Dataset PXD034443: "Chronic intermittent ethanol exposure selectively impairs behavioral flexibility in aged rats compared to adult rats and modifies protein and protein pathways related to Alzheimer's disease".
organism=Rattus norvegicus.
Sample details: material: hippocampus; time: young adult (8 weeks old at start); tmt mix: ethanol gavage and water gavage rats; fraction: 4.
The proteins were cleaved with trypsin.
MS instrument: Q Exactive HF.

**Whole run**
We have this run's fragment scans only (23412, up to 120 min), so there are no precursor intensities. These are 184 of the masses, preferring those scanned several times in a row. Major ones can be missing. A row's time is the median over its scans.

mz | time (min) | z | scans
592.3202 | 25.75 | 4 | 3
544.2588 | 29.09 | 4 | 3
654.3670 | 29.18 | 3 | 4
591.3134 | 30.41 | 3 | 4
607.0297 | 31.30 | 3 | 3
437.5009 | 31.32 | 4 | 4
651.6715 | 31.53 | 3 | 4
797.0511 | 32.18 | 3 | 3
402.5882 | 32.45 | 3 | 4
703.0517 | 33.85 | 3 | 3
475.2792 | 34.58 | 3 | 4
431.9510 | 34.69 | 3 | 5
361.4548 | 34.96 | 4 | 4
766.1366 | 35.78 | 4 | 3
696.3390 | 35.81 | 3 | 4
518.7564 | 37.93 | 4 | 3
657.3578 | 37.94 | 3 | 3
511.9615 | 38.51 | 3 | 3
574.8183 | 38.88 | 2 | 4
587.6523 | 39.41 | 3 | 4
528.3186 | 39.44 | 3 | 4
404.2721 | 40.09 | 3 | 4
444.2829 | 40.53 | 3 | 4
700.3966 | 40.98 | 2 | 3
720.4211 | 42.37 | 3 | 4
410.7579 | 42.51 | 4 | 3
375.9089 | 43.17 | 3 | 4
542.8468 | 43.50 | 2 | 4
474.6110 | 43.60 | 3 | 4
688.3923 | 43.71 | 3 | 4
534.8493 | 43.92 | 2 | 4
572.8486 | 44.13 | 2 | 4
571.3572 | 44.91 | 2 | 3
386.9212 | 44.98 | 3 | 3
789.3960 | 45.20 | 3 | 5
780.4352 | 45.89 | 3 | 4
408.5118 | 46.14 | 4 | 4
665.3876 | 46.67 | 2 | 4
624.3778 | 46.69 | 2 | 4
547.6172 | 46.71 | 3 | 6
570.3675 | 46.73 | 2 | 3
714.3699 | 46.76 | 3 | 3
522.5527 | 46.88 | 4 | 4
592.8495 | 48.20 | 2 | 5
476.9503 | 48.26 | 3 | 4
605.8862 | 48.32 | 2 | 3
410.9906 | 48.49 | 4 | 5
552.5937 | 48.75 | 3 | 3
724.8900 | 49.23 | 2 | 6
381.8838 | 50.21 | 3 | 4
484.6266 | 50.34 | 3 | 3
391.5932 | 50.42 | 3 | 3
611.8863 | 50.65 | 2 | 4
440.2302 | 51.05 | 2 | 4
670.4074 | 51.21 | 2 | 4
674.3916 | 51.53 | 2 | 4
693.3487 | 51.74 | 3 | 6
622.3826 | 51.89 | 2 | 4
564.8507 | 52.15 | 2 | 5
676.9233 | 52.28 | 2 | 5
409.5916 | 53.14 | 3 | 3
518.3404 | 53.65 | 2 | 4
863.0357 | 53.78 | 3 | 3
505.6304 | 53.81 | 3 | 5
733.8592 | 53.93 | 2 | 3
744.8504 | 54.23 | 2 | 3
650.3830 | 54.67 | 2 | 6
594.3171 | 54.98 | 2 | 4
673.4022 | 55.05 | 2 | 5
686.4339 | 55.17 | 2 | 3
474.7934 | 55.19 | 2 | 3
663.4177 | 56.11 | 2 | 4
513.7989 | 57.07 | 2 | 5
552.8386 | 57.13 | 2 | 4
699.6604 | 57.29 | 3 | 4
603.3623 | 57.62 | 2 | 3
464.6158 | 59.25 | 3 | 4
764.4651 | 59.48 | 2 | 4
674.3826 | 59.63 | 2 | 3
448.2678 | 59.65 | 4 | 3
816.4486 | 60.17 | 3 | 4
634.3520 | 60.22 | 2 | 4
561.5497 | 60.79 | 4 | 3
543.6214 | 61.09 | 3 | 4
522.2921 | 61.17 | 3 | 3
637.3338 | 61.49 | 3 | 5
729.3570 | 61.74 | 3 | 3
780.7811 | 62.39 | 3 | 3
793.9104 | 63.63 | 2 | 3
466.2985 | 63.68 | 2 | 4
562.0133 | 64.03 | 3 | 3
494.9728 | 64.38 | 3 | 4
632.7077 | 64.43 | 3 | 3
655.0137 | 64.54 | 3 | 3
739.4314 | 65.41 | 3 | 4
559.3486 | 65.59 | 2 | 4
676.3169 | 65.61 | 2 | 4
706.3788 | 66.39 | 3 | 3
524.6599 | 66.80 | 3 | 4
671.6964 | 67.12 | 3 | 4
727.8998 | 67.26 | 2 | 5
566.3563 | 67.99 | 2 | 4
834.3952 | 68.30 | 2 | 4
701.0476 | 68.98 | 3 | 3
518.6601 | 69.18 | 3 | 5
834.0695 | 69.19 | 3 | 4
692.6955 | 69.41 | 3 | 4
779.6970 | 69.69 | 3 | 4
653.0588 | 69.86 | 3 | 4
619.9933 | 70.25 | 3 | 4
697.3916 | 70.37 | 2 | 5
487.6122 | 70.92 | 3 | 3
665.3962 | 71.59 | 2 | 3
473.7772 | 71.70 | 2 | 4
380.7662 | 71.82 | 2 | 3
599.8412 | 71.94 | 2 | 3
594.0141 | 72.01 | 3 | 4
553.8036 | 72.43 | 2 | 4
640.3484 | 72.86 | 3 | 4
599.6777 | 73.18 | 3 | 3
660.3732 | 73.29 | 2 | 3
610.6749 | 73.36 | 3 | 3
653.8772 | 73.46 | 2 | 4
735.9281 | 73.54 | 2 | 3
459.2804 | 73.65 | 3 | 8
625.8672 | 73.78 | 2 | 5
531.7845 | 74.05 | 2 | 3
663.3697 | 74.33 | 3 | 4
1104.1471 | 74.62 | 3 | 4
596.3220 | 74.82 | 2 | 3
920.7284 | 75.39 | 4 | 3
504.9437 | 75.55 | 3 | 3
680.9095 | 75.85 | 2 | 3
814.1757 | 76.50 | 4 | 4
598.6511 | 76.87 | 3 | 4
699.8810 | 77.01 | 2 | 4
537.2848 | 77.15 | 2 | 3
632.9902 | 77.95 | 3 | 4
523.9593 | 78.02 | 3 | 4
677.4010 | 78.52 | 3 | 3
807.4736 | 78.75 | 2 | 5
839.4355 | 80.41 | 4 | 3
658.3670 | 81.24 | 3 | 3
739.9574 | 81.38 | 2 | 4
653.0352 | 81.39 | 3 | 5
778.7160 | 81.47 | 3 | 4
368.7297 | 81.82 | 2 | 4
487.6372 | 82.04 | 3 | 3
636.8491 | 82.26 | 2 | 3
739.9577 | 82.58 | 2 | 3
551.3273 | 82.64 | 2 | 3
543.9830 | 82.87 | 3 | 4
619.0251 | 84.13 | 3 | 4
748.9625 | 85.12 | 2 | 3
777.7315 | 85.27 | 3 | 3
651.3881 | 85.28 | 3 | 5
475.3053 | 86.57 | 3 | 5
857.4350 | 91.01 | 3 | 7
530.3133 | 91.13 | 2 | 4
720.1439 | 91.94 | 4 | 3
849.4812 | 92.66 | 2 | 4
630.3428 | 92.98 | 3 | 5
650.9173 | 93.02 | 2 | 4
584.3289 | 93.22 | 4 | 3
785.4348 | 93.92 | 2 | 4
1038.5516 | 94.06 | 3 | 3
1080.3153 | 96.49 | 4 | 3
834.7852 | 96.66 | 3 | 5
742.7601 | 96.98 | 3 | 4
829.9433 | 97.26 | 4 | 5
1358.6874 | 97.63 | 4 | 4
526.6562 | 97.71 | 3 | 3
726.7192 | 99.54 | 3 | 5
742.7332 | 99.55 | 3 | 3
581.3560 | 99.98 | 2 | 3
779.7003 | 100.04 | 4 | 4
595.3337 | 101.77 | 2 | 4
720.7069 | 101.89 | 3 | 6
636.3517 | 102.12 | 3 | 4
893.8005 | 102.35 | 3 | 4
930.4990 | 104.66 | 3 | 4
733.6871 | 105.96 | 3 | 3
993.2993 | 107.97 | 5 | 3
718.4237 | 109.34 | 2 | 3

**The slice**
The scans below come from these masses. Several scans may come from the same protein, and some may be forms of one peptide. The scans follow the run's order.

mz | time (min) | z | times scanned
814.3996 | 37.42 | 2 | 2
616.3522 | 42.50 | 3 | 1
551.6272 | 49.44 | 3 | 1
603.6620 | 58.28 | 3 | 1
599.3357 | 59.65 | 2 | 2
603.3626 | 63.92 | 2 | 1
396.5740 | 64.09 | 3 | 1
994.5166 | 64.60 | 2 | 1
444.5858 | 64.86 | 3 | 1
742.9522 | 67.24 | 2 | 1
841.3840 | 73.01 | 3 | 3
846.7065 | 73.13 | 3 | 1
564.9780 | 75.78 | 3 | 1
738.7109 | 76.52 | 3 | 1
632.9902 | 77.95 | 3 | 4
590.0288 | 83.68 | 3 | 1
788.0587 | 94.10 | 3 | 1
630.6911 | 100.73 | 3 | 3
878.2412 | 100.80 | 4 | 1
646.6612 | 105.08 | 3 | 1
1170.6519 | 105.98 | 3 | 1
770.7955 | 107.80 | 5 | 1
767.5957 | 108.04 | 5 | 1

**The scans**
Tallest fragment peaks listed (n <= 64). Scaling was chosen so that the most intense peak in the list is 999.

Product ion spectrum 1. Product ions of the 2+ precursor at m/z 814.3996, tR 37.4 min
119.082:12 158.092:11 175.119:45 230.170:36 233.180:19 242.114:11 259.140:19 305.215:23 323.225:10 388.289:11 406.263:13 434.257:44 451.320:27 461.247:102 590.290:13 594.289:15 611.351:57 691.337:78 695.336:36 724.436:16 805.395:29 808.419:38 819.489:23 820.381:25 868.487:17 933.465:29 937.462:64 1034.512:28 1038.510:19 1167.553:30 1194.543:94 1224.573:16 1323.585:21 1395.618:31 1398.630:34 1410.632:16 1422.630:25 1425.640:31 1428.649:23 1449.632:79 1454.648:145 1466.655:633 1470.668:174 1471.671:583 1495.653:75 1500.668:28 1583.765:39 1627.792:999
Fragment matches:
| m/z | ion |
|---|---|
| 175.119 | y1 |
| 461.247 | y4 |
| 590.290 | y5 |
| 691.337 | y6 |
| 820.381 | y7 |
| 933.465 | y8 |
| 1034.512 | y9 |
| 1194.543 | y10 |
| 434.257 | b1 |
| 594.289 | b2 |
| 695.336 | b3 |
| 808.419 | b4 |
| 937.462 | b5 |
| 1038.510 | b6 |
| 1167.553 | b7 |
| 1224.573 | b8 |
| 158.092 | y1-NH3 |
| 259.140 | y2-NH3 |
| 406.263 | a1 |
| 805.395 | prec-H2O++ |
| 1627.792 | prec |
| 305.215 | whole tag |
What it could be:
1. (+304.21)-EC(+57.02)TLETEGQTR - firm, 99%

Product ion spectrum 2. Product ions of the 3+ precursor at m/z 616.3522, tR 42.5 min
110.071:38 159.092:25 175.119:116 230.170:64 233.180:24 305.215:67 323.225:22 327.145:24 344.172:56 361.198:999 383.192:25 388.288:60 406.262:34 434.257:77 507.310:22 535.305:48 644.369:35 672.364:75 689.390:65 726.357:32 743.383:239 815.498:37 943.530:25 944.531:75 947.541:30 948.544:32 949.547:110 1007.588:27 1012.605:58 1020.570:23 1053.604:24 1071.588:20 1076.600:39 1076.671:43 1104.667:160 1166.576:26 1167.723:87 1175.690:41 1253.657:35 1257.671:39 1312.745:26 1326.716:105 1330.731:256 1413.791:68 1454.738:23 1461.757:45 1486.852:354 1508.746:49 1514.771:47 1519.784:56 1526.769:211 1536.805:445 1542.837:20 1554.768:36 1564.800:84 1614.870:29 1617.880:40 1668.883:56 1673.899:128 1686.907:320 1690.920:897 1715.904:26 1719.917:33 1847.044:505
Fragment matches:
| m/z | ion |
|---|---|
| 175.119 | y1 |
| 361.198 | y2 |
| 743.383 | y6 |
| 1175.690 | y7 |
| 1312.745 | y8 |
| 1413.791 | y9 |
| 434.257 | b1 |
| 535.305 | b2 |
| 672.364 | b3 |
| 1104.667 | b4 |
| 1486.852 | b8 |
| 344.172 | y2-NH3 |
| 726.357 | y6-NH3 |
| 406.262 | a1 |
| 507.310 | a2 |
| 644.369 | a3 |
| 1076.671 | a4 |
| 1847.044 | prec |
| 383.192 | int PLGD |
| 110.071 | H immonium |
| 159.092 | W immonium |
| 305.215 | whole tag |
What it could be:
1. (+304.21)-ETHK(+304.21)PLGDWR - firm, 99%

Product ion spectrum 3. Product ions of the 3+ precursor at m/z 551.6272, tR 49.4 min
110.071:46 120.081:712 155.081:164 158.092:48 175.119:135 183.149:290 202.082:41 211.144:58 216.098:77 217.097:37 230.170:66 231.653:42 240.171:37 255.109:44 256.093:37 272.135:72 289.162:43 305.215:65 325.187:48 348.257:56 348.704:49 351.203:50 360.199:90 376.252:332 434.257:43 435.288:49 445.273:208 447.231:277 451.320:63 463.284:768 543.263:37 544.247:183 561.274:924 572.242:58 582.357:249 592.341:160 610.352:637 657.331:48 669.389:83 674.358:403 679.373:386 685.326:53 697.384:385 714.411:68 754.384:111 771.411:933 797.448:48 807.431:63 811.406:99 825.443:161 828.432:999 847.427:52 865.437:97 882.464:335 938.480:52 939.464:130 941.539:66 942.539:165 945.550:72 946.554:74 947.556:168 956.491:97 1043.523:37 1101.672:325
Fragment matches:
| m/z | ion |
|---|---|
| 175.119 | y1 |
| 289.162 | y2 |
| 360.199 | y3 |
| 447.231 | y4 |
| 561.274 | y5 |
| 674.358 | y6 |
| 771.411 | y7 |
| 828.432 | y8 |
| 956.491 | y9 |
| 1043.523 | y10 |
| 376.252 | b1 |
| 463.284 | b2 |
| 610.352 | b3 |
| 697.384 | b4 |
| 825.443 | b5 |
| 882.464 | b6 |
| 158.092 | y1-NH3 |
| 272.135 | y2-NH3 |
| 543.263 | y5-H2O |
| 544.247 | y5-NH3 |
| 657.331 | y6-NH3 |
| 754.384 | y7-NH3 |
| 811.406 | y8-NH3 |
| 938.480 | y9-H2O |
| 939.464 | y9-NH3 |
| 445.273 | b2-H2O |
| 592.341 | b3-H2O |
| 679.373 | b4-H2O |
| 807.431 | b5-H2O |
| 865.437 | b6-NH3 |
| 348.257 | a1 |
| 435.288 | a2 |
| 582.357 | a3 |
| 669.389 | a4 |
| 797.448 | a5 |
| 155.081 | int GP |
| 183.149 | int PI-CO |
| 202.082 | int NS |
| 211.144 | int PI |
| 216.098 | int SQ |
| 325.187 | int PIN |
| 120.081 | F immonium |
| 305.215 | whole tag |
What it could be:
1. (+304.21)-ASFSQGPINSANR - firm, 99%

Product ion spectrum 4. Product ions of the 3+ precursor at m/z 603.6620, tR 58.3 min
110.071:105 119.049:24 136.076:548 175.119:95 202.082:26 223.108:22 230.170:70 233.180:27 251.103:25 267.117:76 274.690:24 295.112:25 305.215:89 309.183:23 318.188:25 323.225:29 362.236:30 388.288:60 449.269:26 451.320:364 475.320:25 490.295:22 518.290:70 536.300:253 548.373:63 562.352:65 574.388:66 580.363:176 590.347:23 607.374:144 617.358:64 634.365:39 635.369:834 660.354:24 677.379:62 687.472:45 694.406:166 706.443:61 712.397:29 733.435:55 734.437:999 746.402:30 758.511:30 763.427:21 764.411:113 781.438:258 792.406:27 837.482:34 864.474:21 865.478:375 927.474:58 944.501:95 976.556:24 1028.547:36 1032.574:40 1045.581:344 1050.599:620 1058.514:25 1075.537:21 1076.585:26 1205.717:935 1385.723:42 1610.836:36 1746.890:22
Fragment matches:
| m/z | ion |
|---|---|
| 451.320 | y1 |
| 580.363 | y2 |
| 694.406 | y3 |
| 781.438 | y4 |
| 944.501 | y5 |
| 1075.537 | y6 |
| 362.236 | b1 |
| 449.269 | b2 |
| 536.300 | b3 |
| 635.369 | b4 |
| 734.437 | b5 |
| 865.478 | b6 |
| 1028.547 | b7 |
| 562.352 | y2-H2O |
| 677.379 | y3-NH3 |
| 763.427 | y4-H2O |
| 764.411 | y4-NH3 |
| 927.474 | y5-NH3 |
| 1058.514 | y6-NH3 |
| 518.290 | b3-H2O |
| 617.358 | b4-H2O |
| 607.374 | a4 |
| 706.443 | a5 |
| 837.482 | a6 |
| 202.082 | int SN |
| 223.108 | int YS-CO |
| 251.103 | int YS |
| 267.117 | int MY-CO |
| 295.112 | int MY |
| 136.076 | Y immonium |
| 305.215 | whole tag |
What it could be:
1. (+304.21)-GSSVVMYSNEK(+304.21) - firm, 99%

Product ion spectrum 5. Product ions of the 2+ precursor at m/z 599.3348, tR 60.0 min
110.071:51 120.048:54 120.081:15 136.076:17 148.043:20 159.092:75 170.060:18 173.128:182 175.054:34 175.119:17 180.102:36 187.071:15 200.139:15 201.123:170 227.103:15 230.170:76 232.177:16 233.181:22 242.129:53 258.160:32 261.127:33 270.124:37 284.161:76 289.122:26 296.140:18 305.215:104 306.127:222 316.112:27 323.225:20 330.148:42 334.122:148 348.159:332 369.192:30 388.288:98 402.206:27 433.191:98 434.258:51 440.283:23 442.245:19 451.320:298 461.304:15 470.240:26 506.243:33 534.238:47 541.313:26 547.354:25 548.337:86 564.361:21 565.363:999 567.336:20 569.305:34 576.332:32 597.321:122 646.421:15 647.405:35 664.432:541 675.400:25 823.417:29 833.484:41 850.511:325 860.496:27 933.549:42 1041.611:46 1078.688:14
Fragment matches:
| m/z | ion |
|---|---|
| 451.320 | y1 |
| 565.363 | y2 |
| 664.432 | y3 |
| 850.511 | y4 |
| 201.123 | b2 |
| 348.159 | b3 |
| 534.238 | b4 |
| 547.354 | y2-H2O |
| 548.337 | y2-NH3 |
| 646.421 | y3-H2O |
| 647.405 | y3-NH3 |
| 833.484 | y4-NH3 |
| 933.549 | y5-CH4SO |
| 284.161 | b3-CH4SO |
| 330.148 | b3-H2O |
| 470.240 | b4-CH4SO |
| 569.305 | b5-CH4SO |
| 173.128 | a2 |
| 506.243 | a4 |
| 567.336 | prec-CH4SO++ |
| 261.127 | int LM(+15.99) |
| 306.127 | int M(+15.99)W-CO |
| 334.122 | int M(+15.99)W |
| 433.191 | int M(+15.99)WV |
| 159.092 | W immonium |
| 305.215 | whole tag |
What it could be:
1. SLM(+15.99)WVNK(+304.21) - firm, 99%

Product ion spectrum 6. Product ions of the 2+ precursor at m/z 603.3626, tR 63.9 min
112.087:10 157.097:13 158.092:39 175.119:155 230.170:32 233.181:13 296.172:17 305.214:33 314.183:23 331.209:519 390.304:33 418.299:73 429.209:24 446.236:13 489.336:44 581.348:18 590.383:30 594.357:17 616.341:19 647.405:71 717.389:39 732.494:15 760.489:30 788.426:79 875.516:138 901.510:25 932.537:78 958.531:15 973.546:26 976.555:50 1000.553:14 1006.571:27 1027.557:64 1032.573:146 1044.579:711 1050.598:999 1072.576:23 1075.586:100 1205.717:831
Fragment matches:
| m/z | ion |
|---|---|
| 175.119 | y1 |
| 331.209 | y3 |
| 446.236 | y4 |
| 616.341 | y6 |
| 717.389 | y7 |
| 788.426 | y8 |
| 418.299 | b1 |
| 489.336 | b2 |
| 590.383 | b3 |
| 647.405 | b4 |
| 760.489 | b5 |
| 875.516 | b6 |
| 932.537 | b7 |
| 158.092 | y1-NH3 |
| 314.183 | y3-NH3 |
| 429.209 | y4-NH3 |
| 390.304 | a1 |
| 732.494 | a5 |
| 594.357 | prec-H2O++ |
| 1205.717 | prec |
| 112.087 | R-NH3 immonium |
| 305.214 | whole tag |
What it could be:
1. (+304.21)-LATGLDGVR - firm, 99%

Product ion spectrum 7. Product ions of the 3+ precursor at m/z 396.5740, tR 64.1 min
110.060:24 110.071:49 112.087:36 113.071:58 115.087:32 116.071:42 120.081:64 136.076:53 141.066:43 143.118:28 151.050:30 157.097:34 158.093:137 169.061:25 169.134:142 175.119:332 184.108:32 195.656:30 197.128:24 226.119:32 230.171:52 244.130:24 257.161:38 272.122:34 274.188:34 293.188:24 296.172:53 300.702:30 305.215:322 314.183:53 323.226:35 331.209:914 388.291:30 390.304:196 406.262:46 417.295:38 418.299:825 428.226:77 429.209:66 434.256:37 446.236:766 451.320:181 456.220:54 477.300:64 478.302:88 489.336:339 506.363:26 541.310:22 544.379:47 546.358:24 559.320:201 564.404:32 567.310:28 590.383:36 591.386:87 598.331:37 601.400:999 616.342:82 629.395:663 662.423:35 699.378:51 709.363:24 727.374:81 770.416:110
Relative to scan 6, this peptide measures about 18.01 Da lighter. Recurring here: that scan's b1, b2, y1, y3, y4 and y6. Moved by the same mass: that scan's b4 to 629.395, y7 to 699.378, y8 to 770.416.
Fragment matches:
| m/z | ion |
|---|---|
| 175.119 | y1 |
| 274.188 | y2 |
| 331.209 | y3 |
| 446.236 | y4 |
| 559.320 | y5 |
| 616.342 | y6 |
| 699.378 | y7 |
| 770.416 | y8 |
| 418.299 | b1 |
| 489.336 | b2 |
| 629.395 | b4 |
| 158.093 | y1-NH3 |
| 257.161 | y2-NH3 |
| 314.183 | y3-NH3 |
| 428.226 | y4-H2O |
| 429.209 | y4-NH3 |
| 541.310 | y5-H2O |
| 598.331 | y6-H2O |
| 390.304 | a1 |
| 544.379 | a3 |
| 601.400 | a4 |
| 113.071 | int T(-18.01)G-CO |
| 141.066 | int T(-18.01)G |
| 157.097 | int GV |
| 272.122 | int DGV |
| 112.087 | R-NH3 immonium |
| 305.215 | whole tag |
What it could be:
1. (+304.21)-LAT(-18.01)GLDGVR - good, 85%

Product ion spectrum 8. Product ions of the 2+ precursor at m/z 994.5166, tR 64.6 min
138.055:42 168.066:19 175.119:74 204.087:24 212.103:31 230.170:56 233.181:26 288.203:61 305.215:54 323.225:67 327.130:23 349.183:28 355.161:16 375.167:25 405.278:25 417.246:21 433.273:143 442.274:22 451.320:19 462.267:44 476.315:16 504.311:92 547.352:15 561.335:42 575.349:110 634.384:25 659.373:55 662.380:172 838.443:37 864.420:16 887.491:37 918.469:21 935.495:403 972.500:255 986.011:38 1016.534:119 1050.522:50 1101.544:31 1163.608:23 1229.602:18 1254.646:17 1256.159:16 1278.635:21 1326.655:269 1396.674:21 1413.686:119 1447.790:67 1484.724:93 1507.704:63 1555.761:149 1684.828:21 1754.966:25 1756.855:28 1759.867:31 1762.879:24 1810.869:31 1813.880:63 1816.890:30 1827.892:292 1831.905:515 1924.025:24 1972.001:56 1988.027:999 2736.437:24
Fragment matches:
| m/z | ion |
|---|---|
| 175.119 | y1 |
| 288.203 | y2 |
| 417.246 | y3 |
| 659.373 | y5 |
| 972.500 | y8 |
| 1101.544 | y9 |
| 1229.602 | y10 |
| 1326.655 | y11 |
| 1413.686 | y12 |
| 1484.724 | y13 |
| 1555.761 | y14 |
| 433.273 | b1 |
| 504.311 | b2 |
| 575.349 | b3 |
| 662.380 | b4 |
| 887.491 | b6 |
| 1016.534 | b7 |
| 405.278 | a1 |
| 476.315 | a2 |
| 547.352 | a3 |
| 634.384 | a4 |
| 986.011 | prec-NH3++ |
| 1988.027 | prec |
| 355.161 | int PQE |
| 305.215 | whole tag |
What it could be:
1. (+304.21)-QAASPQEPSELEELR - firm, 99%

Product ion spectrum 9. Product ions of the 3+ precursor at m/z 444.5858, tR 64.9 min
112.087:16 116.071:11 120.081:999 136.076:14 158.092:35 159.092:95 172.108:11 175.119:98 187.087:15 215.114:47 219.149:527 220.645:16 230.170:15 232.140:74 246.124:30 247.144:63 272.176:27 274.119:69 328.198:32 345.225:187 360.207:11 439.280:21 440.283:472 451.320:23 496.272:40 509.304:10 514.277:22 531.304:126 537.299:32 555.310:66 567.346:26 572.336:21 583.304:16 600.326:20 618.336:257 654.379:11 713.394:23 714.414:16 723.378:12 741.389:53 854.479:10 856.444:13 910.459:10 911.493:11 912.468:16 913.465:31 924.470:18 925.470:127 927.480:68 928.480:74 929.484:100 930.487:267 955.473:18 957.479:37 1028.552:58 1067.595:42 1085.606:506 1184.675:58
Fragment matches:
| m/z | ion |
|---|---|
| 175.119 | y1 |
| 232.140 | y2 |
| 345.225 | y3 |
| 531.304 | y4 |
| 618.336 | y5 |
| 714.414 | b3 |
| 158.092 | y1-NH3 |
| 215.114 | y2-NH3 |
| 328.198 | y3-NH3 |
| 514.277 | y4-NH3 |
| 600.326 | y5-H2O |
| 112.087 | R-NH3 immonium |
| 120.081 | F immonium |
| 136.076 | Y immonium |
| 159.092 | W immonium |
What it could be:
1. (+304.21)-FVYSWIGR - firm, 99%

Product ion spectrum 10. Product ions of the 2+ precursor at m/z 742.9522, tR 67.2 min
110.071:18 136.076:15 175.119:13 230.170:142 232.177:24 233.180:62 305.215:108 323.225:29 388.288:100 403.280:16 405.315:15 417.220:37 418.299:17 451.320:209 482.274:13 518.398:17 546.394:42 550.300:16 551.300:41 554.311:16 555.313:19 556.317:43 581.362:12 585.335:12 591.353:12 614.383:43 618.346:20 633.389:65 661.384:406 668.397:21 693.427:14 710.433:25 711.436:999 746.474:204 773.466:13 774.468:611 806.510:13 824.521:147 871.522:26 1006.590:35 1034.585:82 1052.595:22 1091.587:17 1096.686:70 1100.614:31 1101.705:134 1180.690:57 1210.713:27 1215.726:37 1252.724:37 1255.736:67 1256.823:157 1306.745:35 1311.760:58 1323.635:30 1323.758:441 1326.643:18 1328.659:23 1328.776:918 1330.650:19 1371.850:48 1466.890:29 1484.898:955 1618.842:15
Fragment matches:
| m/z | ion |
|---|---|
| 451.320 | y1 |
| 614.383 | y2 |
| 711.436 | y3 |
| 824.521 | y4 |
| 1256.823 | y5 |
| 1371.850 | y6 |
| 661.384 | b3 |
| 774.468 | b4 |
| 871.522 | b5 |
| 1034.585 | b6 |
| 693.427 | y3-H2O |
| 806.510 | y4-H2O |
| 633.389 | a3 |
| 746.474 | a4 |
| 1006.590 | a6 |
| 1484.898 | prec |
| 518.398 | int K(+304.21)L-CO |
| 546.394 | int K(+304.21)L |
| 136.076 | Y immonium |
| 305.215 | whole tag |
What it could be:
1. (+42.01)-ADK(+304.21)LPYK(+304.21) - firm, 99%

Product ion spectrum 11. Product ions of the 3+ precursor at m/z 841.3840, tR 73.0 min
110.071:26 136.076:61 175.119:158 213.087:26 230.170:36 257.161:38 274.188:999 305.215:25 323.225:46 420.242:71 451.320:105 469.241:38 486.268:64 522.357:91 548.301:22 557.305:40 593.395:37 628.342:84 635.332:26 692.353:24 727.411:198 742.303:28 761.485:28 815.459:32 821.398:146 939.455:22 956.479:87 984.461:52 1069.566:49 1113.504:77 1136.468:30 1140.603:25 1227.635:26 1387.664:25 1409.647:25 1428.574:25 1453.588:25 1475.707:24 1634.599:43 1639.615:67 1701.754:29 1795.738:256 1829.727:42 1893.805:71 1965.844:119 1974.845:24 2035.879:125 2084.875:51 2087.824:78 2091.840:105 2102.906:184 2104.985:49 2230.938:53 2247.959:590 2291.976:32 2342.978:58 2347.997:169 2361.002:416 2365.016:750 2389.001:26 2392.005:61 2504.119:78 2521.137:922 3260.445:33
Fragment matches:
| m/z | ion |
|---|---|
| 175.119 | y1 |
| 274.188 | y2 |
| 486.268 | y4 |
| 557.305 | y5 |
| 628.342 | y6 |
| 727.411 | y7 |
| 956.479 | y9 |
| 1069.566 | y10 |
| 1140.603 | y11 |
| 1227.635 | y12 |
| 1387.664 | y13 |
| 1701.754 | y15 |
| 1974.845 | y18 |
| 2102.906 | y19 |
| 420.242 | b1 |
| 548.301 | b2 |
| 635.332 | b3 |
| 692.353 | b4 |
| 821.398 | b5 |
| 984.461 | b6 |
| 1453.588 | b10 |
| 1795.738 | b13 |
| 1965.844 | b15 |
| 257.161 | y2-NH3 |
| 469.241 | y4-NH3 |
| 939.455 | y9-NH3 |
| 2230.938 | b18-H2O |
| 213.087 | int PD |
| 136.076 | Y immonium |
| 305.215 | whole tag |
What it could be:
1. (+304.21)-DQSGEYEC(+57.02)SALNDVAAPDVR with a sodium ion in place of a proton (+21.982 Da) (unlocalised) - good, 90%

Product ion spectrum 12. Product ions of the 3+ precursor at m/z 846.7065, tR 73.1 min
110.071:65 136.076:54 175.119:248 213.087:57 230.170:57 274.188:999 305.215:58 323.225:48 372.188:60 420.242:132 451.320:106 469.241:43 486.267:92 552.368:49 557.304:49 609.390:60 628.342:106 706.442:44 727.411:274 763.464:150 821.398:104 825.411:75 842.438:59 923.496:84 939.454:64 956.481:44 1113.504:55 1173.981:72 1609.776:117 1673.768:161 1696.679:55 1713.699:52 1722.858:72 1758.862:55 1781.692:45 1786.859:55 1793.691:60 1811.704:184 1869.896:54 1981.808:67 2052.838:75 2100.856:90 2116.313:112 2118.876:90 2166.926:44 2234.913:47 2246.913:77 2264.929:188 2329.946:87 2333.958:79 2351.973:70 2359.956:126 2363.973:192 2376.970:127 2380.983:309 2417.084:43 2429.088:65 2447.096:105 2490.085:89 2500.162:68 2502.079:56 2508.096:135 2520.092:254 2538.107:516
Against scan 11, the neutral mass is about 15.97 Da heavier. Shared peaks include scan 11's b5, y1, y2, y4, y5, y6, y7 and y9. Moved by the same mass: scan 11's b13 to 1811.704, b15 to 1981.808, y19 to 2118.876.
Fragment matches:
| m/z | ion |
|---|---|
| 175.119 | y1 |
| 274.188 | y2 |
| 486.267 | y4 |
| 557.304 | y5 |
| 628.342 | y6 |
| 727.411 | y7 |
| 842.438 | y8 |
| 956.481 | y9 |
| 2118.876 | y19 |
| 420.242 | b1 |
| 821.398 | b5 |
| 1696.679 | b12 |
| 1811.704 | b13 |
| 1981.808 | b15 |
| 2052.838 | b16 |
| 2264.929 | b18 |
| 372.188 | y3-NH3 |
| 469.241 | y4-NH3 |
| 825.411 | y8-NH3 |
| 939.454 | y9-NH3 |
| 2100.856 | y19-H2O |
| 1793.691 | b13-H2O |
| 2246.913 | b18-H2O |
| 2538.107 | prec |
| 213.087 | int PD |
| 136.076 | Y immonium |
| 305.215 | whole tag |
What it could be:
1. (+304.21)-DQSGEYEC(+57.02)SALNDVAAPDVR with a calcium ion in place of two protons (+37.947 Da) (unlocalised) - good, 90%

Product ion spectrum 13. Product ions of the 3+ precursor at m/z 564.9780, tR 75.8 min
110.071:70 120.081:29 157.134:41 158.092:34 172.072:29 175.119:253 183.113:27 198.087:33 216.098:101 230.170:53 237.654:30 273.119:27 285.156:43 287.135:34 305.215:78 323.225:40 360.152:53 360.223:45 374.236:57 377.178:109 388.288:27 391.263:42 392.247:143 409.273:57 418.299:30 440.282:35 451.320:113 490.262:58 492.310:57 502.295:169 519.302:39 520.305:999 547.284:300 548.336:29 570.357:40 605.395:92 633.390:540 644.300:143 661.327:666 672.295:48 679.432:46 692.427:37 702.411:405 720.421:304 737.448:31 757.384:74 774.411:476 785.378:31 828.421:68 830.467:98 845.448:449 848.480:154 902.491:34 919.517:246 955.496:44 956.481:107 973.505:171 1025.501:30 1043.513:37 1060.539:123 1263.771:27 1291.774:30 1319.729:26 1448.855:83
Fragment matches:
| m/z | ion |
|---|---|
| 175.119 | y1 |
| 377.178 | y3 |
| 490.262 | y4 |
| 547.284 | y5 |
| 661.327 | y6 |
| 774.411 | y7 |
| 845.448 | y8 |
| 973.505 | y9 |
| 1060.539 | y10 |
| 392.247 | b1 |
| 520.305 | b2 |
| 633.390 | b3 |
| 720.421 | b4 |
| 848.480 | b5 |
| 919.517 | b6 |
| 158.092 | y1-NH3 |
| 273.119 | y2-NH3 |
| 360.152 | y3-NH3 |
| 644.300 | y6-NH3 |
| 757.384 | y7-NH3 |
| 828.421 | y8-NH3 |
| 955.496 | y9-H2O |
| 956.481 | y9-NH3 |
| 1043.513 | y10-NH3 |
| 502.295 | b2-H2O |
| 702.411 | b4-H2O |
| 830.467 | b5-H2O |
| 902.491 | b6-NH3 |
| 492.310 | a2 |
| 605.395 | a3 |
| 692.427 | a4 |
| 172.072 | int NG |
| 198.087 | int SQ-H2O |
| 216.098 | int SQ |
| 285.156 | int LNG |
| 287.135 | int SQA |
| 305.215 | whole tag |
What it could be:
1. (+304.21)-SQLSQALNGLSDR - firm, 99%

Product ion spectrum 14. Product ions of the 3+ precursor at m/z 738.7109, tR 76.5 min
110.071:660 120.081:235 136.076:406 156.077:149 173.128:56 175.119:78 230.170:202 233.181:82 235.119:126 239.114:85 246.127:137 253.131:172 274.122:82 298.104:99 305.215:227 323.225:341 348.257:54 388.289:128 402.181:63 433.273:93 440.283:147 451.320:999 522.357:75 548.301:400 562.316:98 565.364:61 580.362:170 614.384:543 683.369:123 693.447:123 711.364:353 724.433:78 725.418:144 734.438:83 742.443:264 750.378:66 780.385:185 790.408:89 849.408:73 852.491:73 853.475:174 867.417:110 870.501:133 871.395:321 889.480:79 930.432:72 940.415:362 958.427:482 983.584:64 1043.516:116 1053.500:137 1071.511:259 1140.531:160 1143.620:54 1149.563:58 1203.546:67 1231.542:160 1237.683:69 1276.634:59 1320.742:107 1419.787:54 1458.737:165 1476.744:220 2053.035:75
Fragment matches:
| m/z | ion |
|---|---|
| 451.320 | y1 |
| 614.384 | y2 |
| 742.443 | y3 |
| 870.501 | y4 |
| 983.584 | y5 |
| 1143.620 | y6 |
| 433.273 | b1 |
| 548.301 | b2 |
| 711.364 | b3 |
| 871.395 | b4 |
| 958.427 | b5 |
| 1071.511 | b6 |
| 1231.542 | b7 |
| 724.433 | y3-H2O |
| 725.418 | y3-NH3 |
| 852.491 | y4-H2O |
| 853.475 | y4-NH3 |
| 940.415 | b5-H2O |
| 1053.500 | b6-H2O |
| 683.369 | a3 |
| 930.432 | a5 |
| 1043.516 | a6 |
| 1203.546 | a7 |
| 246.127 | int IC(+57.02)-CO |
| 274.122 | int IC(+57.02) |
| 402.181 | int C(+57.02)LQ |
| 136.076 | Y immonium |
| 305.215 | whole tag |
What it could be:
1. (+304.21)-QDYC(+57.02)SIC(+57.02)LQQYK(+304.21) - firm, 99%

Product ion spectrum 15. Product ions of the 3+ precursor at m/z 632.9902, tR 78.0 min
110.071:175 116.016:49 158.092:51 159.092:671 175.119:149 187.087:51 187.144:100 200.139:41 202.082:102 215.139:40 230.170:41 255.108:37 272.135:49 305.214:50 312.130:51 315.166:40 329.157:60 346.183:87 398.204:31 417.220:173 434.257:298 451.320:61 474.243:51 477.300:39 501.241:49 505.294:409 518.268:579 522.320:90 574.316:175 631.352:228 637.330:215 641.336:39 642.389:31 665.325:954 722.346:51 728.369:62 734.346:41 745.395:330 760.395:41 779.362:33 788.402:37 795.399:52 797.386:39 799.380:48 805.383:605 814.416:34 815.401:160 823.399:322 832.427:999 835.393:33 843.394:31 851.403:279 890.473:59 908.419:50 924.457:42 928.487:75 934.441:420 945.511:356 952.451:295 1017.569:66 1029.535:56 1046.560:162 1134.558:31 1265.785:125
Fragment matches:
| m/z | ion |
|---|---|
| 175.119 | y1 |
| 346.183 | y3 |
| 417.220 | y4 |
| 518.268 | y5 |
| 631.352 | y6 |
| 745.395 | y7 |
| 832.427 | y8 |
| 945.511 | y9 |
| 1046.560 | y10 |
| 434.257 | b1 |
| 505.294 | b2 |
| 665.325 | b3 |
| 851.403 | b4 |
| 952.451 | b5 |
| 158.092 | y1-NH3 |
| 272.135 | y2-NH3 |
| 329.157 | y3-NH3 |
| 501.241 | y5-NH3 |
| 728.369 | y7-NH3 |
| 814.416 | y8-H2O |
| 815.401 | y8-NH3 |
| 928.487 | y9-NH3 |
| 1029.535 | y10-NH3 |
| 934.441 | b5-H2O |
| 1134.558 | b7-H2O |
| 477.300 | a2 |
| 637.330 | a3 |
| 924.457 | a5 |
| 187.144 | int TI-CO |
| 202.082 | int SN |
| 215.139 | int TI |
| 315.166 | int ISN |
| 159.092 | W immonium |
| 305.214 | whole tag |
What it could be:
1. (+304.21)-EAC(+57.02)WTISNITAGNR - firm, 99%

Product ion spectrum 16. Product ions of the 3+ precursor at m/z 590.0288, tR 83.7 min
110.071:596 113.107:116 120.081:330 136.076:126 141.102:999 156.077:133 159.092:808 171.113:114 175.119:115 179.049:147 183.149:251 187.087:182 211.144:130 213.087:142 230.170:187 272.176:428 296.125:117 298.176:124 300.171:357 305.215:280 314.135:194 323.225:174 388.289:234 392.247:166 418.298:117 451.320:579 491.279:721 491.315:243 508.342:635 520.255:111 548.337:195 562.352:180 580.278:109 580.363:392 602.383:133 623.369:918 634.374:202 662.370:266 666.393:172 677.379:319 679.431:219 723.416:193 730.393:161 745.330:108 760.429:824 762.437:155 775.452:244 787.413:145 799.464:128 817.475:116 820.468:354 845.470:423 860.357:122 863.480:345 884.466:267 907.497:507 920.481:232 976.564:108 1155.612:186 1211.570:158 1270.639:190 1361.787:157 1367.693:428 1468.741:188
Fragment matches:
| m/z | ion |
|---|---|
| 451.320 | y1 |
| 580.363 | y2 |
| 679.431 | y3 |
| 418.298 | b1 |
| 634.374 | b3 |
| 762.437 | b4 |
| 863.480 | b5 |
| 976.564 | b6 |
| 562.352 | y2-H2O |
| 623.369 | y8-H2O++ |
| 845.470 | b5-H2O |
| 305.215 | whole tag |
What it could be:
1. (+304.21)-LSEQTLLVEK(+304.21) - firm, 99%

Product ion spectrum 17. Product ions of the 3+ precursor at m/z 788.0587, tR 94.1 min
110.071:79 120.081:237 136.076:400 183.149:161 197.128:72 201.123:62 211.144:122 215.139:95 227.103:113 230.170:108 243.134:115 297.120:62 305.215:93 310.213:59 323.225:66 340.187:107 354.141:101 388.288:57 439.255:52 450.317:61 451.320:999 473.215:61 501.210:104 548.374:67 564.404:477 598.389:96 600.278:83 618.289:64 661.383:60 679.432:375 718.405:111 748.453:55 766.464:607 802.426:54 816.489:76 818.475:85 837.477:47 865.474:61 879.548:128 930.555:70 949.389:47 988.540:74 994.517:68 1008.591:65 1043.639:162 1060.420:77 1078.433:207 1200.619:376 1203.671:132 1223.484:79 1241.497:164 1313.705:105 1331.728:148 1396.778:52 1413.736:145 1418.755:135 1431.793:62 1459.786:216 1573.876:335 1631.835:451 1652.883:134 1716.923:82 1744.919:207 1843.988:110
Fragment matches:
| m/z | ion |
|---|---|
| 451.320 | y1 |
| 564.404 | y2 |
| 679.432 | y3 |
| 766.464 | y4 |
| 879.548 | y5 |
| 1008.591 | y6 |
| 618.289 | b6 |
| 949.389 | b9 |
| 1078.433 | b10 |
| 1241.497 | b11 |
| 748.453 | y4-H2O |
| 297.120 | b3-H2O |
| 354.141 | b4-H2O |
| 501.210 | b5-H2O |
| 600.278 | b6-H2O |
| 1060.420 | b10-H2O |
| 1223.484 | b11-H2O |
| 201.123 | int IS |
| 215.139 | int LE-CO |
| 243.134 | int LE |
| 120.081 | F immonium |
| 136.076 | Y immonium |
| 305.215 | whole tag |
What it could be:
1. EGQGFVSEDEYLEISDIK(+304.21) - firm, 99%

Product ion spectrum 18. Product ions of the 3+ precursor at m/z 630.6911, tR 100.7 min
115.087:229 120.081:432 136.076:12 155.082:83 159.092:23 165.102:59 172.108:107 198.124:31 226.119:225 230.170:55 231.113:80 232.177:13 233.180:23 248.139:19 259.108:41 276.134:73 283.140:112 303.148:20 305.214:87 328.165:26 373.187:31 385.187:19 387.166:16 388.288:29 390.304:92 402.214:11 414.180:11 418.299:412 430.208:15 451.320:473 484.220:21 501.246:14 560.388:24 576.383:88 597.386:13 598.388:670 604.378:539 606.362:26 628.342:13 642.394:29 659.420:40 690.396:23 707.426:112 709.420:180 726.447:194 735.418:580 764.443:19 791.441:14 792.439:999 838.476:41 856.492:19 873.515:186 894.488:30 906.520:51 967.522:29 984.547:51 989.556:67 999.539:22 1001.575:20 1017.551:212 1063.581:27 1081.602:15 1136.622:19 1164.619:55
Fragment matches:
| m/z | ion |
|---|---|
| 451.320 | y1 |
| 598.388 | y2 |
| 726.447 | y3 |
| 873.515 | y4 |
| 1001.575 | y5 |
| 418.299 | b1 |
| 604.378 | b2 |
| 735.418 | b3 |
| 792.439 | b4 |
| 1017.551 | b6 |
| 1164.619 | b7 |
| 709.420 | y3-NH3 |
| 856.492 | y4-NH3 |
| 984.547 | y5-NH3 |
| 1081.602 | y6-NH3 |
| 999.539 | b6-H2O |
| 390.304 | a1 |
| 576.383 | a2 |
| 707.426 | a3 |
| 764.443 | a4 |
| 989.556 | a6 |
| 1136.622 | a7 |
| 155.082 | int GP |
| 198.124 | int PQ-CO |
| 226.119 | int PQ |
| 248.139 | int QF-CO |
| 276.134 | int QF |
| 283.140 | int GPQ |
| 373.187 | int PQF |
| 414.180 | int MGPQ |
| 430.208 | int GPQF |
| 501.246 | int PQFQ |
| 120.081 | F immonium |
| 159.092 | W immonium |
| 305.214 | whole tag |
What it could be:
1. (+304.21)-LWMGPQFQFK(+304.21) - firm, 99%

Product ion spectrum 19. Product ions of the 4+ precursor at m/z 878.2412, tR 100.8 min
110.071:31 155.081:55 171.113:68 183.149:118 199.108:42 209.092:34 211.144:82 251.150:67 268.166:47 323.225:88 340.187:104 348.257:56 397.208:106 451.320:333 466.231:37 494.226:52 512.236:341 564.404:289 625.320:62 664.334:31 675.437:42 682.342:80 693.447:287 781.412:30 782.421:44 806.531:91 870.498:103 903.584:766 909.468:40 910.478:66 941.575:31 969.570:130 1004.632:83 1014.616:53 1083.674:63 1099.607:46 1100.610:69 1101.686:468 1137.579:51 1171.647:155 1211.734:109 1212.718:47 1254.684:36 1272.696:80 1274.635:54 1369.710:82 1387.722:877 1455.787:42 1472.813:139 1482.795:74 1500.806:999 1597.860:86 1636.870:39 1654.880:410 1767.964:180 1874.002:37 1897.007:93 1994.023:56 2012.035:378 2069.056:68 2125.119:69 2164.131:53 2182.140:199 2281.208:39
Fragment matches:
| m/z | ion |
|---|---|
| 451.320 | y1 |
| 564.404 | y2 |
| 693.447 | y3 |
| 806.531 | y4 |
| 903.584 | y5 |
| 1004.632 | y6 |
| 1101.686 | y7 |
| 870.498 | b5 |
| 969.570 | b6 |
| 1100.610 | b7 |
| 1171.647 | b8 |
| 1272.696 | b9 |
| 1387.722 | b10 |
| 1500.806 | b11 |
| 1597.860 | b12 |
| 1654.880 | b13 |
| 1767.964 | b14 |
| 1897.007 | b15 |
| 2012.035 | b16 |
| 2125.119 | b17 |
| 2182.140 | b18 |
| 2281.208 | b19 |
| 675.437 | y3-H2O |
| 1083.674 | y7-H2O |
| 1211.734 | y8-H2O |
| 1212.718 | y8-NH3 |
| 1254.684 | b9-H2O |
| 1369.710 | b10-H2O |
| 1482.795 | b11-H2O |
| 1636.870 | b13-H2O |
| 1994.023 | b16-H2O |
| 2164.131 | b18-H2O |
| 941.575 | a6 |
| 1472.813 | a11 |
| 155.081 | int PG |
| 171.113 | int GL |
| 183.149 | int LP-CO |
| 199.108 | int PT |
| 211.144 | int LP |
| 251.150 | int HI |
| 268.166 | int LPG |
| 340.187 | int PLE |
| 397.208 | int PGLE |
| 512.236 | int PGLED |
| 625.320 | int PGLEDL |
| 110.071 | H immonium |
What it could be:
1. (+304.21)-IHISDVMATDLPGLEDLGVQPTPLELK(+304.21) - firm, 99%

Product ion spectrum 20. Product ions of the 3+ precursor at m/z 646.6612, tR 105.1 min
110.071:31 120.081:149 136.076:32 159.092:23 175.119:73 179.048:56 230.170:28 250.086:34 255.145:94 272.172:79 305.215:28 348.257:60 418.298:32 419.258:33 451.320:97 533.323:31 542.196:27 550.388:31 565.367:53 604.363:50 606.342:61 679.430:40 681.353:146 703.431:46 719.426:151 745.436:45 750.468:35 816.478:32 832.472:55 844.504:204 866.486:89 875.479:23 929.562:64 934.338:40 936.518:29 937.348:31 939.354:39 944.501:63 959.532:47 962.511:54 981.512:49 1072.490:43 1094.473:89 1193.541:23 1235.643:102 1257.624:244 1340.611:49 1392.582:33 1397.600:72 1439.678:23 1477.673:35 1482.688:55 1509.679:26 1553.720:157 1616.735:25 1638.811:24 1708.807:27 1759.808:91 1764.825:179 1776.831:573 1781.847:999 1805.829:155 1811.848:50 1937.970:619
Fragment matches:
| m/z | ion |
|---|---|
| 175.119 | y1 |
| 272.172 | y2 |
| 745.436 | y6 |
| 844.504 | y7 |
| 959.532 | y8 |
| 1257.624 | y10 |
| 419.258 | b1 |
| 681.353 | b3 |
| 1094.473 | b6 |
| 1193.541 | b7 |
| 1340.611 | b8 |
| 1439.678 | b9 |
| 1553.720 | b10 |
| 255.145 | y2-NH3 |
| 1937.970 | prec |
| 120.081 | F immonium |
| 305.215 | whole tag |
What it could be:
1. (+304.21)-NFDFEDVFVNIPR with a sodium ion in place of a proton (+21.982 Da) (unlocalised) - good, 90%

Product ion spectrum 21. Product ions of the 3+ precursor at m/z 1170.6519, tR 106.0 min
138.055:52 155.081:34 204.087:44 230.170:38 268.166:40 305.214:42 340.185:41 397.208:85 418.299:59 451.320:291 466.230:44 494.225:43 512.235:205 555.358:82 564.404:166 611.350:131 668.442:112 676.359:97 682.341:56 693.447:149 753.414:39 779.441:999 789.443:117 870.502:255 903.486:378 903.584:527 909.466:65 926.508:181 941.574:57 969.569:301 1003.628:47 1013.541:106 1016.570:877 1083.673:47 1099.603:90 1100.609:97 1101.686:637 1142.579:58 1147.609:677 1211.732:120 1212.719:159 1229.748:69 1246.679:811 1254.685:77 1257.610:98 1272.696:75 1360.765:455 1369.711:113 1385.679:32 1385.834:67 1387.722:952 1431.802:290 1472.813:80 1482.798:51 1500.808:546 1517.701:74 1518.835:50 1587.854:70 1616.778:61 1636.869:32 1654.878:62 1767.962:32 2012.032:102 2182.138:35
Same neutral mass as scan 19, in a different charge state, but 5 min later. Recurring here: scan 19's b14, b16, b18, y1, y2, y3, y5 and y7.
Fragment matches:
| m/z | ion |
|---|---|
| 451.320 | y1 |
| 564.404 | y2 |
| 693.447 | y3 |
| 903.584 | y5 |
| 1101.686 | y7 |
| 1229.748 | y8 |
| 1385.834 | y10 |
| 418.299 | b1 |
| 555.358 | b2 |
| 668.442 | b3 |
| 870.502 | b5 |
| 969.569 | b6 |
| 1100.609 | b7 |
| 1272.696 | b9 |
| 1387.722 | b10 |
| 1500.808 | b11 |
| 1654.878 | b13 |
| 1767.962 | b14 |
| 2012.032 | b16 |
| 2182.138 | b18 |
| 1083.673 | y7-H2O |
| 1211.732 | y8-H2O |
| 1212.719 | y8-NH3 |
| 1254.685 | b9-H2O |
| 1369.711 | b10-H2O |
| 1482.798 | b11-H2O |
| 1636.869 | b13-H2O |
| 941.574 | a6 |
| 1472.813 | a11 |
| 155.081 | int PG |
| 268.166 | int LPG |
| 340.185 | int PLE |
| 397.208 | int PGLE |
| 512.235 | int PGLED |
| 305.214 | whole tag |
What it could be:
1. (+304.21)-IHISDVMATDLPGLEDLGVQPTPLELK(+304.21) - firm, 99%

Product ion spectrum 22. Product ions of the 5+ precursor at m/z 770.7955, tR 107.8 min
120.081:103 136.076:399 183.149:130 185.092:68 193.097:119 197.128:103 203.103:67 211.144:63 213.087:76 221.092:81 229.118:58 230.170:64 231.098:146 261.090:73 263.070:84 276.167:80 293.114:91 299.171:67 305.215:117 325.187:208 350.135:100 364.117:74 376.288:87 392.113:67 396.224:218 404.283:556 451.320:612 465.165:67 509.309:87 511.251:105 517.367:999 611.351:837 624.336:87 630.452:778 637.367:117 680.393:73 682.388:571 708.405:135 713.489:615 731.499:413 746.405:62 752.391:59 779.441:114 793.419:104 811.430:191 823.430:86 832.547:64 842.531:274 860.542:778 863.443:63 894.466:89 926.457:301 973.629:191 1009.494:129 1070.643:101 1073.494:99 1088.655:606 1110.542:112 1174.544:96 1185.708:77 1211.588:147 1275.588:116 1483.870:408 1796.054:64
Fragment matches:
| m/z | ion |
|---|---|
| 451.320 | y1 |
| 611.351 | y2 |
| 682.388 | y3 |
| 811.430 | y4 |
| 926.457 | y5 |
| 1073.494 | y6 |
| 1174.544 | y7 |
| 1275.588 | y8 |
| 404.283 | b1 |
| 517.367 | b2 |
| 630.452 | b3 |
| 731.499 | b4 |
| 860.542 | b5 |
| 973.629 | b6 |
| 1088.655 | b7 |
| 1185.708 | b8 |
| 1483.870 | b11 |
| 1796.054 | b14 |
| 793.419 | y4-H2O |
| 1009.494 | y6-CH4SO |
| 1110.542 | y7-CH4SO |
| 1211.588 | y8-CH4SO |
| 713.489 | b4-H2O |
| 842.531 | b5-H2O |
| 1070.643 | b7-H2O |
| 376.288 | a1 |
| 832.547 | a5 |
| 183.149 | int PI-CO |
| 185.092 | int DP-CO |
| 193.097 | int GY-CO |
| 203.103 | int TT |
| 211.144 | int PI |
| 213.087 | int DP |
| 221.092 | int GY |
| 229.118 | int ID |
| 231.098 | int TE |
| 261.090 | int ME |
| 263.070 | int M(+15.99)D |
| 293.114 | int YE |
| 299.171 | int INA |
| 325.187 | int PIN |
| 350.135 | int EGY |
| 364.117 | int TM(+15.99)D |
| 392.113 | int M(+15.99)DE |
| 396.224 | int PINA |
| 465.165 | int TTM(+15.99)D |
| 509.309 | int PINAL |
| 637.367 | int PINALQ |
| 136.076 | Y immonium |
| 305.215 | whole tag |
What it could be:
1. (+304.21)-VIITEIDPINALQAAMEGYEVTTM(+15.99)DEAC(+57.02)K(+304.21) - firm, 99%

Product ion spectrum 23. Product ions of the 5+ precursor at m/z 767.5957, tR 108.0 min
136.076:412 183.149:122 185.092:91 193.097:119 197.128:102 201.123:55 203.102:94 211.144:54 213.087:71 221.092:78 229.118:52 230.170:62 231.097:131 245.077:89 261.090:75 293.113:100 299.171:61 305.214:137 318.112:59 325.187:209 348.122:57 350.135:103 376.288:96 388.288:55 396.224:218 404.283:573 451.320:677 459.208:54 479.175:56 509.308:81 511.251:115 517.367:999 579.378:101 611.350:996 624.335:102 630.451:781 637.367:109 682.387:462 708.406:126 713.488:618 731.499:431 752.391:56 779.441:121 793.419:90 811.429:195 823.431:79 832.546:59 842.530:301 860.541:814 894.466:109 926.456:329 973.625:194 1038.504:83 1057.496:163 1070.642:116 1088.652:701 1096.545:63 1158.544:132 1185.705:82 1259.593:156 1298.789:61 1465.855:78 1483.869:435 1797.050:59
Compared with scan 22, this peptide measures about 16.00 Da lighter. Shared peaks include that scan's b7, b8, b11, y1, y2, y3, y4 and y5. Shifted by that mass: that scan's y6 to 1057.496, y7 to 1158.544, y8 to 1259.593.
Fragment matches:
| m/z | ion |
|---|---|
| 451.320 | y1 |
| 611.350 | y2 |
| 682.387 | y3 |
| 811.429 | y4 |
| 926.456 | y5 |
| 1057.496 | y6 |
| 1158.544 | y7 |
| 1259.593 | y8 |
| 404.283 | b1 |
| 517.367 | b2 |
| 630.451 | b3 |
| 731.499 | b4 |
| 860.541 | b5 |
| 973.625 | b6 |
| 1088.652 | b7 |
| 1185.705 | b8 |
| 1298.789 | b9 |
| 1483.869 | b11 |
| 793.419 | y4-H2O |
| 713.488 | b4-H2O |
| 842.530 | b5-H2O |
| 1070.642 | b7-H2O |
| 1465.855 | b11-H2O |
| 376.288 | a1 |
| 832.546 | a5 |
| 183.149 | int PI-CO |
| 185.092 | int DP-CO |
| 193.097 | int GY-CO |
| 201.123 | int VT |
| 203.102 | int TT |
| 211.144 | int PI |
| 213.087 | int DP |
| 221.092 | int GY |
| 229.118 | int ID |
| 231.097 | int TE |
| 245.077 | int DE |
| 261.090 | int ME |
| 293.113 | int YE |
| 299.171 | int INA |
| 318.112 | int MEG |
| 325.187 | int PIN |
| 348.122 | int TMD |
| 350.135 | int EGY |
| 396.224 | int PINA |
| 459.208 | int TEID |
| 479.175 | int EGYE |
| 509.308 | int PINAL |
| 637.367 | int PINALQ |
| 136.076 | Y immonium |
| 305.214 | whole tag |
What it could be:
1. (+304.21)-VIITEIDPINALQAAMEGYEVTTMDEAC(+57.02)K(+304.21) - firm, 99%

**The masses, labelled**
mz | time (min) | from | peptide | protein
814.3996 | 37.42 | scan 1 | (+304.21)-EC(+57.02)TLETEGQTR | Vps8
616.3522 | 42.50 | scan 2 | (+304.21)-ETHK(+304.21)PLGDWR | a variant or close relative of Aldh4a1
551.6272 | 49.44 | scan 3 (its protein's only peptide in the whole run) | (+304.21)-ASFSQGPINSANR | Lypla1 (rests on one peptide)
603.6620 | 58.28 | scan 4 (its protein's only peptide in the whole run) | (+304.21)-GSSVVMYSNEK(+304.21) | Sgpl1 (rests on one peptide)
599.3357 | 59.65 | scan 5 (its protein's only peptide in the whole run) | SLM(+15.99)WVNK(+304.21) | Cnrip1 (rests on one peptide)
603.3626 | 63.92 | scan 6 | (+304.21)-LATGLDGVR | Opcml
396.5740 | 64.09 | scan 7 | (+304.21)-LAT(-18.01)GLDGVR | Opcml
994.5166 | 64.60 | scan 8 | (+304.21)-QAASPQEPSELEELR | Numa1
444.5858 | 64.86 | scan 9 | (+304.21)-FVYSWIGR | Ndufa9
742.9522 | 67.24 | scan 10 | (+42.01)-ADK(+304.21)LPYK(+304.21) | Ahcy
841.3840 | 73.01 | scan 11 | (+304.21)-DQSGEYEC(+57.02)SALNDVAAPDVR, carrying a sodium ion in place of a proton (+21.982 Da) at an undetermined site | Opcml
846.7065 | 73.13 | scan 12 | (+304.21)-DQSGEYEC(+57.02)SALNDVAAPDVR, carrying a calcium ion in place of two protons (+37.947 Da) at an undetermined site | Opcml
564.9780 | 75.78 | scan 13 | (+304.21)-SQLSQALNGLSDR | Trim9
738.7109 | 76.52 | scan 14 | (+304.21)-QDYC(+57.02)SIC(+57.02)LQQYK(+304.21) | Vps8
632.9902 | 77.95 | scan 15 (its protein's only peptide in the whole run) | (+304.21)-EAC(+57.02)WTISNITAGNR | Kpna1 (or a close relative) (rests on one peptide)
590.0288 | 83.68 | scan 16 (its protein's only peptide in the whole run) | (+304.21)-LSEQTLLVEK(+304.21) | Crocc2 (rests on one peptide)
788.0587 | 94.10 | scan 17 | EGQGFVSEDEYLEISDIK(+304.21) | Opcml
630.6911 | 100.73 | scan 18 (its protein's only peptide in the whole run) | (+304.21)-LWMGPQFQFK(+304.21) | Bcas3 (rests on one peptide)
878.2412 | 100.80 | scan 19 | (+304.21)-IHISDVMATDLPGLEDLGVQPTPLELK(+304.21) | Ndufa9
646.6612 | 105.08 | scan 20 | (+304.21)-NFDFEDVFVNIPR with a sodium ion in place of a proton (+21.982 Da) (unlocalised) | Ndufa9
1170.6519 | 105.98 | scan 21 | (+304.21)-IHISDVMATDLPGLEDLGVQPTPLELK(+304.21) | Ndufa9
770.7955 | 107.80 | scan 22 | (+304.21)-VIITEIDPINALQAAMEGYEVTTM(+15.99)DEAC(+57.02)K(+304.21) | Ahcy
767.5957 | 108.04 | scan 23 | (+304.21)-VIITEIDPINALQAAMEGYEVTTMDEAC(+57.02)K(+304.21) | Ahcy

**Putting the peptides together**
- Scans 1 and 14: 2 peptides of VPS8 subunit of CORVET complex (Vps8, A0A8I5XWN5). These scans cover residues 1255-1266 and 1293-1303 of its 1431 residues.
- Scans 6, 7, 11, 12 and 17: 3 peptides of Opioid-binding protein/cell adhesion molecule (Opcml, P32736). These scans cover residues 176-193, 195-214 and 263-271 of its 345 residues.
- Scans 9, 19, 20 and 21: 3 peptides of NADH dehydrogenase [ubiquinone] 1 alpha subcomplex subunit 9, mitochondrial (Ndufa9, Q5BK63). These scans cover residues 138-150, 296-303 and 322-348 of its 377 residues.
- Scans 10, 22 and 23: 2 peptides of Adenosylhomocysteinase (Ahcy, P10760). These scans cover residues 2-8 and 239-267 of its 432 residues.